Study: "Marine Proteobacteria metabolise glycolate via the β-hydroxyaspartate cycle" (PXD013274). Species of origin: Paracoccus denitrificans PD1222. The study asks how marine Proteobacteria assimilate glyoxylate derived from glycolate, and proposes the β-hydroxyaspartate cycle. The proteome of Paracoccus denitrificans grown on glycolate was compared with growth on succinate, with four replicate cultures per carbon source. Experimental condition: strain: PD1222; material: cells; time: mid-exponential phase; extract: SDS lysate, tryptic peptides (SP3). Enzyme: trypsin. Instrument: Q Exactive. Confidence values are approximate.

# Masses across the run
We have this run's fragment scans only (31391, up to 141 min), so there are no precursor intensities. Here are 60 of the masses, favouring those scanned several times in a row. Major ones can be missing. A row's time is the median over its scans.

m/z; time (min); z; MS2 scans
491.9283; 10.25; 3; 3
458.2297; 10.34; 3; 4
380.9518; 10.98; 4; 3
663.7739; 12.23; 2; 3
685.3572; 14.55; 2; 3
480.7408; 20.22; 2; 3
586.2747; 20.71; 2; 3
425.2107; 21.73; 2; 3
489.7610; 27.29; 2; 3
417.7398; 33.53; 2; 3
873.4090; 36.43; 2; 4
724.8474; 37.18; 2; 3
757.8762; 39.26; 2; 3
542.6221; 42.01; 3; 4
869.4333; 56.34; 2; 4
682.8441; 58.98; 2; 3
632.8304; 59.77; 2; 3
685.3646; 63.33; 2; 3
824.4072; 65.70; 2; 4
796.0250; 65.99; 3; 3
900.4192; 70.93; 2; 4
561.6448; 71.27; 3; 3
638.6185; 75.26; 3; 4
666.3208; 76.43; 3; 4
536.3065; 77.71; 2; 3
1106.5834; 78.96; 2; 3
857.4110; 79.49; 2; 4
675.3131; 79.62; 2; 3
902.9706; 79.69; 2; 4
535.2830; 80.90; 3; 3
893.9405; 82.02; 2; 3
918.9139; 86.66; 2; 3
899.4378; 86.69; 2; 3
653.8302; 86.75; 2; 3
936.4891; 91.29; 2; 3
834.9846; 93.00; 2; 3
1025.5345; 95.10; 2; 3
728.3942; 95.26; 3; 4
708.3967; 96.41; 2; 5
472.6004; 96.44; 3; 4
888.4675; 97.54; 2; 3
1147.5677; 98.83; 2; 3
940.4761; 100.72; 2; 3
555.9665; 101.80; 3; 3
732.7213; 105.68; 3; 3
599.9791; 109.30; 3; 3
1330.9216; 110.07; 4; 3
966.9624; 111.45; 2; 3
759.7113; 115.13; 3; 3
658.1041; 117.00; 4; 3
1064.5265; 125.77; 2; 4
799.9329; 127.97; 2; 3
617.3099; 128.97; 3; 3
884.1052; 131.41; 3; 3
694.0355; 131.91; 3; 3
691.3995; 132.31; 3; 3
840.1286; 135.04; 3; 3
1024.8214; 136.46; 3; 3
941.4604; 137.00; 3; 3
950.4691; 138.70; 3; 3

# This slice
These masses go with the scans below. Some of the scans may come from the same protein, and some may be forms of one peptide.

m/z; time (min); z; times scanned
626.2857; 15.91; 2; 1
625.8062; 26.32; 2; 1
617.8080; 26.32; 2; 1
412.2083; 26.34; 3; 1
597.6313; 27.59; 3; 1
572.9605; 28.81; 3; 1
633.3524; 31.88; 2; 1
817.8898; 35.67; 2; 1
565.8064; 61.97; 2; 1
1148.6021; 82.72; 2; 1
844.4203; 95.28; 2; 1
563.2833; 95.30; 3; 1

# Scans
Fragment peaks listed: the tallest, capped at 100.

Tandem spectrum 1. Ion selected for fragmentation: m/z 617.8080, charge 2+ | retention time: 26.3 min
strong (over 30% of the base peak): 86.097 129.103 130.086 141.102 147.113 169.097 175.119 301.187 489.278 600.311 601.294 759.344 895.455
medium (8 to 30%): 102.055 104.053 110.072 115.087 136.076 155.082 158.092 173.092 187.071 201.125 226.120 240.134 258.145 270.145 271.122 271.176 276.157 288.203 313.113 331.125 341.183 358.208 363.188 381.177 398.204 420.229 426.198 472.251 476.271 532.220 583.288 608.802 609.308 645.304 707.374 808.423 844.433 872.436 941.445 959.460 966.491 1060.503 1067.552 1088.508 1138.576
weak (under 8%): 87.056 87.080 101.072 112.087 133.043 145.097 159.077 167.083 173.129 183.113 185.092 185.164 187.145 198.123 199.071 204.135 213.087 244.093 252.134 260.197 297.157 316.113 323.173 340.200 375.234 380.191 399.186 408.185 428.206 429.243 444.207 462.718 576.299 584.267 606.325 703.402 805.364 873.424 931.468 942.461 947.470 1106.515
Fragment assignments:
86.097 imm L/I
87.056 imm N
102.055 imm E
104.053 imm M
112.087 imm R-NH3
129.103 y1-H2O
130.086 y1-NH3
147.113 y1
258.145 y2-H2O
271.122 b2-NH3
276.157 y2
363.188 y3
399.186 b3-H2O
428.206 b7-NH3^2
444.207 int NLSE
476.271 y4
532.220 b4
608.802 precursor-H2O^2
645.304 b5
703.402 y6
759.344 b6
844.433 a7
872.436 b7
931.468 a8
941.445 b8-H2O
947.470 y8
959.460 b8
1088.508 b9
First choice: MREDLNLSEK
ID confidence: confident
Alternatives: none

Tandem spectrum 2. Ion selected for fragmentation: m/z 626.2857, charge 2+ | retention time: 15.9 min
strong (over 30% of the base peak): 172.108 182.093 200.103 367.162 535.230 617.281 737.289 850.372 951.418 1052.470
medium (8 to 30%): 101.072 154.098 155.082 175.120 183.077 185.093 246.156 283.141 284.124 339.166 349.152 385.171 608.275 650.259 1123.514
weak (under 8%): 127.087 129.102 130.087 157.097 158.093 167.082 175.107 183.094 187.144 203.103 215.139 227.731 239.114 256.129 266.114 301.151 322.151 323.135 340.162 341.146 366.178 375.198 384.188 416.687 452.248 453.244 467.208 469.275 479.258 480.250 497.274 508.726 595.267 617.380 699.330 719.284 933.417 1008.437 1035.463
Fragment assignments:
101.072 a1
158.093 y1-NH3
172.108 a2
175.107 int TT-CO
175.120 y1
182.093 b2-H2O
183.077 b2-NH3
183.094 b2-H2O isotope
185.093 int TT-H2O
187.144 int TL-CO
200.103 b2
203.103 int TT
215.139 int TL
246.156 y2
283.141 b3-H2O
284.124 b3-NH3
301.151 b3
375.198 y3
384.188 b4-H2O
385.171 b4-NH3
416.687 y7-H2O^2
467.208 y8-H2O^2
497.274 b5-H2O
535.230 y4
617.281 precursor-H2O^2
650.259 y5
699.330 b7-H2O
719.284 y6-H2O
737.289 y6
850.372 y7
933.417 y8-H2O
951.418 y8
1052.470 y9
1123.514 y10
First choice: QATTLSDC[Carbamidomethyl]EAR
ID confidence: confident
Alternatives: none

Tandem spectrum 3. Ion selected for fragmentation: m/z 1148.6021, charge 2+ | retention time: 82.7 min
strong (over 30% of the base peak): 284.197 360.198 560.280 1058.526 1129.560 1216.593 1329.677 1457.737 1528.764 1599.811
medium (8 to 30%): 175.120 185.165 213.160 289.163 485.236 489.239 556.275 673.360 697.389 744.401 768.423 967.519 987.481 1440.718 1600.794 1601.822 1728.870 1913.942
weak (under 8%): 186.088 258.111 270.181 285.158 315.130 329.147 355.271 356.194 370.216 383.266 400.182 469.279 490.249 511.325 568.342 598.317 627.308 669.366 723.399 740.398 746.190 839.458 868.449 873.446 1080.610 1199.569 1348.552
Fragment assignments:
175.120 y1
185.165 a2
186.088 int GQ
213.160 b2
258.111 int QE
270.181 int VAV
284.197 b3
285.158 int VGQ
289.163 y2
315.130 int GQE
329.147 int QEA
355.271 a4
356.194 int AVGQ
360.198 y3
383.266 b4
400.182 int QEAA
489.239 y4
556.275 y11-H2O^2
560.280 y5
568.342 b6
673.360 y6
697.389 b7
744.401 y7
768.423 b8
839.458 b9
873.446 y8
967.519 b10
987.481 y9
1058.526 y10
1080.610 b11
1129.560 y11
1199.569 y12-NH3
1216.593 y12
1329.677 y13
1440.718 y14-NH3
1457.737 y14
1528.764 y15
1599.811 y16
1728.870 y17
1913.942 y19
First choice: LVAVGQEAAQLSAANEALAEANR
ID confidence: confident
Alternatives: none

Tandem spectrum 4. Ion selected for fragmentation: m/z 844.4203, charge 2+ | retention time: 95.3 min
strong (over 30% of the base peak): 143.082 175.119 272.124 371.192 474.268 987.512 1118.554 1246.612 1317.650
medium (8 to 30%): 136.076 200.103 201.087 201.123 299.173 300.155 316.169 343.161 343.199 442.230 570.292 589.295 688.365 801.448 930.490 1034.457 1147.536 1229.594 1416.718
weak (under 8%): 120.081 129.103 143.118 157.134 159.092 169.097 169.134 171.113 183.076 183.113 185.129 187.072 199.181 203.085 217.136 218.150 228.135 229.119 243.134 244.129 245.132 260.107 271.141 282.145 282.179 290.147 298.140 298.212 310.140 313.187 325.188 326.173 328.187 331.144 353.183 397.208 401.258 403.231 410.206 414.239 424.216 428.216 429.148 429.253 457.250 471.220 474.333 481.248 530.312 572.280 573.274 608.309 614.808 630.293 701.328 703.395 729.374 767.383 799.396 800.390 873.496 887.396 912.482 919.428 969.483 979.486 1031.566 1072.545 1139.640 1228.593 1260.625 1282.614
Fragment assignments:
143.082 b2
143.118 int VA-CO
157.134 int AL-CO
171.113 int VA
175.119 y1
183.076 int AE-H2O
185.129 int AL
187.072 int GE
200.103 int AQ
201.087 int AE
201.123 int EV-CO
229.119 int EV
243.134 int EI
244.129 a3
260.107 int QM
272.124 b3
282.145 int AEV-H2O
290.147 y2
299.173 int VAQ
300.155 int AEV
331.144 int AQM
343.199 a4
353.183 b4-H2O
371.192 b4
403.231 y3
414.239 a5
424.216 b5-H2O
428.216 int EVAQ
442.230 b5
474.268 y4
570.292 b6
589.295 y5
614.808 y11-H2O^2
688.365 y6
701.328 b7
800.390 y15-NH3^2
801.448 y7
887.396 b9
912.482 y8-H2O
930.490 y8
987.512 y9
1118.554 y10
1228.593 y11-H2O
1229.594 y11-NH3
1246.612 y11
1317.650 y12
1416.718 y13
First choice: AAEVAQMGEIVDALDR
ID confidence: confident
Alternatives: none
Likely interfering peptide: IVDIGC[Carbamidomethyl]GTAVLAMAAAR (2+, m/z 844.94): b3 328.187, y7 703.395, y9 873.496, y11 1031.566

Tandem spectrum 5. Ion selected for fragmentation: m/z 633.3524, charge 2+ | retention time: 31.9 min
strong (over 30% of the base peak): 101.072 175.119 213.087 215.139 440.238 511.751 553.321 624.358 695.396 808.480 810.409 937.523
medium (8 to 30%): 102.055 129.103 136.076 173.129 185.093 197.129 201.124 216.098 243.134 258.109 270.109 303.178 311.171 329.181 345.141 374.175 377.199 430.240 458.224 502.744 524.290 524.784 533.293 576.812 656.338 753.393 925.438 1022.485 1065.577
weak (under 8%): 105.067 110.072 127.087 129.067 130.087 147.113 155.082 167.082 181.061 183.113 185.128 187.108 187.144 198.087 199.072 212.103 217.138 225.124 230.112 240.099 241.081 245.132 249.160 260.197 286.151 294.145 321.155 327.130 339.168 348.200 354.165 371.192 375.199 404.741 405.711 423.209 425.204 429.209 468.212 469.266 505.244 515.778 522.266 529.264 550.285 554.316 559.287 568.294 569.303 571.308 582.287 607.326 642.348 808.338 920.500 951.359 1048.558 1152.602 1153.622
Fragment assignments:
101.072 imm Q
102.055 imm E
110.072 imm H
173.129 a2
175.119 y1
183.113 b2-H2O
185.128 int LA
198.087 int SQ-H2O
201.124 b2
216.098 int SQ
230.112 int QE-CO
240.099 int QE-H2O
258.109 int QE
286.151 y2-NH3
303.178 y2
311.171 b3-H2O
327.130 int SQE-H2O
329.181 b3
345.141 int SQE
348.200 y6^2
371.192 int QEL
404.741 y7^2
423.209 y3-NH3
440.238 y3
458.224 b4
469.266 y8^2
524.290 y9-H2O^2
524.784 y9-NH3^2
533.293 y9^2
553.321 y4
568.294 y10-NH3^2
571.308 b5
576.812 y10^2
607.326 y5-NH3
624.358 y5
642.348 b6
695.396 y6
808.480 y7
920.500 y8-NH3
937.523 y8
1048.558 y9-NH3
1065.577 y9
1152.602 y10
First choice: LSQELAALHQR
ID confidence: confident
Alternatives: none
Likely interfering peptide: ELPDGPPEGPTR (2+, m/z 632.81): b2 243.134, y4 430.240, y5 559.287, y6 656.338, y7 753.393, y8 810.409, y9 925.438, y10 1022.485

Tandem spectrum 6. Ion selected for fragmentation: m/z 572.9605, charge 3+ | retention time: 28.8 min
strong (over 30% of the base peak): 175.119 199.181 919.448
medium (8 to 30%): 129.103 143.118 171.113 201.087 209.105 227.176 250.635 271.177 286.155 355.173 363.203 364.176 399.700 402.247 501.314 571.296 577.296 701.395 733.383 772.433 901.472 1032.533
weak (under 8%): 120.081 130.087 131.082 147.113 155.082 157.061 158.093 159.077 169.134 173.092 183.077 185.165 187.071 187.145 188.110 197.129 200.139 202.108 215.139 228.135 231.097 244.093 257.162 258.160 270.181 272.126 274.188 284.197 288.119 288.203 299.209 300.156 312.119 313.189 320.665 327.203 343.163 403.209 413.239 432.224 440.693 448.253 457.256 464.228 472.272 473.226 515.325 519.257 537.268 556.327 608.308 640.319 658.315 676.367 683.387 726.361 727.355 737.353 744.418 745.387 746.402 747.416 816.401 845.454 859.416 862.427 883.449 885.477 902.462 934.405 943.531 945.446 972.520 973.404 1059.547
Fragment assignments:
158.093 y1-NH3
175.119 y1
202.108 b4^2
209.105 b2
250.635 b5^2
257.162 y2-NH3
272.126 int AEA
274.188 y2
286.155 b6^2
288.119 int SAE
300.156 int EAV
320.665 b7-H2O^2
327.203 int VQV
343.163 int PASS
363.203 int APPP
364.176 b8-H2O^2
399.700 b9-H2O^2
402.247 y3
403.209 b4
473.226 b10^2
501.314 y4
537.268 int PPPASS
571.296 b6
640.319 b7-H2O
658.315 b14^2
683.387 y6-H2O
701.395 y6
727.355 b8-H2O
772.433 y7
816.401 b9
901.472 y8
945.446 b10
972.520 y9
1059.547 y10
First choice: HAPPPASSAEAEAVQVR
ID confidence: confident
Alternatives: none

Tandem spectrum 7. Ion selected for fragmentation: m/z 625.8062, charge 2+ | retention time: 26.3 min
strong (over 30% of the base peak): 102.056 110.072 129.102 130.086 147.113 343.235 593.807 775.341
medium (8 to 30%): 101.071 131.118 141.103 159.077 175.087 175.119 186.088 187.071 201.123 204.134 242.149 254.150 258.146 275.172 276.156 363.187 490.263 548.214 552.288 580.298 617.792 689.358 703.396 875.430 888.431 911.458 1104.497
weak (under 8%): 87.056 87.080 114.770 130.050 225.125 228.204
Relative to scan 1, the neutral mass is about 16.00 Da heavier. Shared peaks include that scan's y1, y2, y3 and y6. Shifted by that mass: that scan's b4 to 548.214, b6 to 775.341, b7 to 888.431, b9 to 1104.497.
Fragment assignments:
87.056 imm N
102.056 imm E
129.102 y1-H2O
130.086 y1-NH3
147.113 y1
258.146 y2-H2O
276.156 y2
363.187 y3
548.214 b4
552.288 y9^2
593.807 precursor-CH4SO^2
703.396 y6
775.341 b6
888.431 b7
911.458 b8-CH4SO
1104.497 b9
First choice: M[Oxidation]REDLNLSEK
ID confidence: confident
Alternatives: none

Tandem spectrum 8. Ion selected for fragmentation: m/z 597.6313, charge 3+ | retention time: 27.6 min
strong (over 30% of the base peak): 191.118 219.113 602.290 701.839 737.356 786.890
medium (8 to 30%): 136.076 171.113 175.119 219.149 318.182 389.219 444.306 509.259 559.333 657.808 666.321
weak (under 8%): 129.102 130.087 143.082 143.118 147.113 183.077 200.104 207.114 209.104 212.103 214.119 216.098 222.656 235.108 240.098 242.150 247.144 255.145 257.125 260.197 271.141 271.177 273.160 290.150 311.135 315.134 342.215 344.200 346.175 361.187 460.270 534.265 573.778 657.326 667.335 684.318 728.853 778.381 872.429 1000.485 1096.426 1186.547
Fragment assignments:
143.082 int AA
143.118 int VA-CO
171.113 int VA
175.119 y1
191.118 a2
200.104 int AQ
216.098 int SQ
219.113 b2
219.149 int FV-CO
222.656 y3^2
242.150 int VAA
247.144 int FV
257.125 int AQG
271.141 int AAQ
318.182 b3
389.219 b4
444.306 y3
509.259 y9^2
559.333 y4
573.778 y10^2
602.290 y11^2
657.808 y12-NH3^2
666.321 y12^2
701.839 y13^2
737.356 y14^2
778.381 y15-NH3^2
786.890 y15^2
872.429 y7-NH3
1000.485 y9-NH3
1186.547 y11-NH3
First choice: AFVAAQGEGASQDDIRR
ID confidence: confident
Alternatives: none

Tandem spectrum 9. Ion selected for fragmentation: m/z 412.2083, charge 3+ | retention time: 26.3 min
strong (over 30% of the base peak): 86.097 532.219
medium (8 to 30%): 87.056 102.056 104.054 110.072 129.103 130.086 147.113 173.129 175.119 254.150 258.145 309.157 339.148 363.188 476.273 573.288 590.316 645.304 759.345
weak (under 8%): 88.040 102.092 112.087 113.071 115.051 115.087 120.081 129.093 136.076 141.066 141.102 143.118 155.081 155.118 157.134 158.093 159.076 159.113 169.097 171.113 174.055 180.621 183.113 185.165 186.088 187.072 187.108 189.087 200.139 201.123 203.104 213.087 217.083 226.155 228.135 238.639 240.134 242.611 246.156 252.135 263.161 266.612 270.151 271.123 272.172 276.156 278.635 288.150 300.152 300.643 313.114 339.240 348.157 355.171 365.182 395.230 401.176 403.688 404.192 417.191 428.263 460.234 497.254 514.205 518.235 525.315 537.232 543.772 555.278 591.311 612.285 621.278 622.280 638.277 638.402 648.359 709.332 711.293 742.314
The same neutral mass as scan 1, in a different charge state and at about the same time. The peaks in common include that scan's b4, b5, b6, y1, y2, y3 and y4.
Fragment assignments:
86.097 imm L/I
87.056 imm N
88.040 imm D
102.056 imm E
104.054 imm M
112.087 imm R-NH3
129.103 y1-H2O
130.086 y1-NH3
147.113 y1
173.129 int LS-CO
183.113 int LS-H2O
189.087 int SE-CO
200.139 int LN-CO
201.123 int LS
217.083 int SE
228.135 int LN
238.639 y4^2
258.145 y2-H2O
266.612 b4^2
271.123 b2-NH3
276.156 y2
288.150 b2
363.188 y3
401.176 int RED
417.191 b3
476.273 y4
514.205 b4-H2O
532.219 b4
543.772 y9-NH3^2
573.288 y5-NH3
590.316 y5
645.304 b5
742.314 b6-NH3
759.345 b6
First choice: MREDLNLSEK
ID confidence: confident
Alternatives: none

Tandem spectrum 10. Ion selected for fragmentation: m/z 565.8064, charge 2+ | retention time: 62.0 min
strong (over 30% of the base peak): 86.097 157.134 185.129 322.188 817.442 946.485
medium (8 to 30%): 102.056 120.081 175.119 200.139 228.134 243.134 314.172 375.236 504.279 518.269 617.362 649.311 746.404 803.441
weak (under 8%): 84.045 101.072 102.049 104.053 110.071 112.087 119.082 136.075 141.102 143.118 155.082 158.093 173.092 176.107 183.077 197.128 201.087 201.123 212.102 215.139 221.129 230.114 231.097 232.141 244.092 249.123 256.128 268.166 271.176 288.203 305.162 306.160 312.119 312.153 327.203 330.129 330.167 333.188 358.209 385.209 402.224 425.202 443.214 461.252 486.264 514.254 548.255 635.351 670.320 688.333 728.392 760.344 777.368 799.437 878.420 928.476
Fragment assignments:
84.045 imm E-H2O
86.097 imm L/I
102.056 imm E
112.087 imm R-NH3
157.134 a2
158.093 y1-NH3
173.092 int EA-CO
175.119 y1
183.077 int EA-H2O
185.129 b2
201.087 int EA
201.123 int SL
215.139 int LE-CO
243.134 int LE
271.176 y2-NH3
288.203 y2
312.119 int EAE-H2O
312.153 int IES-H2O
314.172 b3
330.129 int EAE
330.167 int IES
358.209 y3-NH3
375.236 y3
385.209 b4
443.214 int LEAE
486.264 y4-H2O
504.279 y4
514.254 b5
617.362 y5
728.392 y6-H2O
746.404 y6
799.437 y7-H2O
817.442 y7
928.476 y8-H2O
946.485 y8
First choice: ALEAEIESLR
ID confidence: confident
Alternatives: none

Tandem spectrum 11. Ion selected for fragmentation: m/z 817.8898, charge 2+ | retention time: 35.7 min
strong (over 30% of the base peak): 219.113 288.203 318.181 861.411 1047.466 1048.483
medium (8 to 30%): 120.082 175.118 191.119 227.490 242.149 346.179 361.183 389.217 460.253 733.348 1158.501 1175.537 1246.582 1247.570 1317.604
Relative to scan 8, the neutral mass is about 156.11 Da lighter. Shared peaks include that scan's b2, b3, b4 and y1. Shifted by that mass: that scan's y3 to 288.203 (y2 here).
Fragment assignments:
120.082 imm F
175.118 y1
191.119 a2
219.113 b2
242.149 int VAA
288.203 y2
318.181 b3
389.217 b4
460.253 b5
733.348 y6
861.411 y8
1047.466 y10
1158.501 y11-NH3
1175.537 y11
1246.582 y12
1317.604 y13
First choice: AFVAAQGEGASQDDIR
ID confidence: confident
Alternatives: none

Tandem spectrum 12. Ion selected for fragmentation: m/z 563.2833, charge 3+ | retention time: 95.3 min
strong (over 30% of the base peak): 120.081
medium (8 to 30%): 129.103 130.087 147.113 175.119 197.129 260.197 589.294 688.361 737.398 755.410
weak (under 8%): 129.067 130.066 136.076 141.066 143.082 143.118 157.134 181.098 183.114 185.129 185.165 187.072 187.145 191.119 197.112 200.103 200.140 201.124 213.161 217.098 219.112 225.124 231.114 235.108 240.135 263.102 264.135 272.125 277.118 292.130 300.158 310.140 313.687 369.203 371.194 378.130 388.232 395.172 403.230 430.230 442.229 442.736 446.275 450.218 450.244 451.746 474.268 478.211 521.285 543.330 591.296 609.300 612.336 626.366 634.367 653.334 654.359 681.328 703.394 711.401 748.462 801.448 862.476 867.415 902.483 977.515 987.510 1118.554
The same neutral mass as scan 4, at another charge and at about the same time. Recurring here: scan 4's y1, y3, y4, y5, y6, y7, y9 and y10.
Fragment assignments:
143.082 b2
175.119 y1
272.125 b3
371.194 b4
403.230 y3
442.229 b5
474.268 y4
589.294 y5
688.361 y6
801.448 y7
987.510 y9
1118.554 y10
First choice: AAEVAQMGEIVDALDR
ID confidence: fairly confident
Alternatives: none

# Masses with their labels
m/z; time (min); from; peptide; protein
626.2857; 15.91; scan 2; QATTLSDC[Carbamidomethyl]EAR; Uncharacterized protein (A1B383)
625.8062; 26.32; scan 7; M[Oxidation]REDLNLSEK; Uncharacterized protein (A1B383)
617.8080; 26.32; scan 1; MREDLNLSEK; Uncharacterized protein (A1B383)
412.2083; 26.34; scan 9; MREDLNLSEK; Uncharacterized protein (A1B383)
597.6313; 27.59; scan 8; AFVAAQGEGASQDDIRR; Uncharacterized protein (A1B383)
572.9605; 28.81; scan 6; HAPPPASSAEAEAVQVR; Uncharacterized protein (A1B383)
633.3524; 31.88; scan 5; LSQELAALHQR; Uncharacterized protein (A1B383)
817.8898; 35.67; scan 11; AFVAAQGEGASQDDIR; Uncharacterized protein (A1B383)
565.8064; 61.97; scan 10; ALEAEIESLR; Uncharacterized protein (A1B383)
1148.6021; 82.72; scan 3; LVAVGQEAAQLSAANEALAEANR; Uncharacterized protein (A1B383)
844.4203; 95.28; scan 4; AAEVAQMGEIVDALDR; Uncharacterized protein (A1B383)
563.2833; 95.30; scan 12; AAEVAQMGEIVDALDR; Uncharacterized protein (A1B383)

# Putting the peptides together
- Scans 1, 2, 3, 4, 5, 6, 7, 8, 9, 10, 11 and 12: 9 peptides of Uncharacterized protein (Pden_1882, A1B383). These scans cover residues 1-10, 31-47, 58-79, 87-136 and 140-155 of its 211 residues.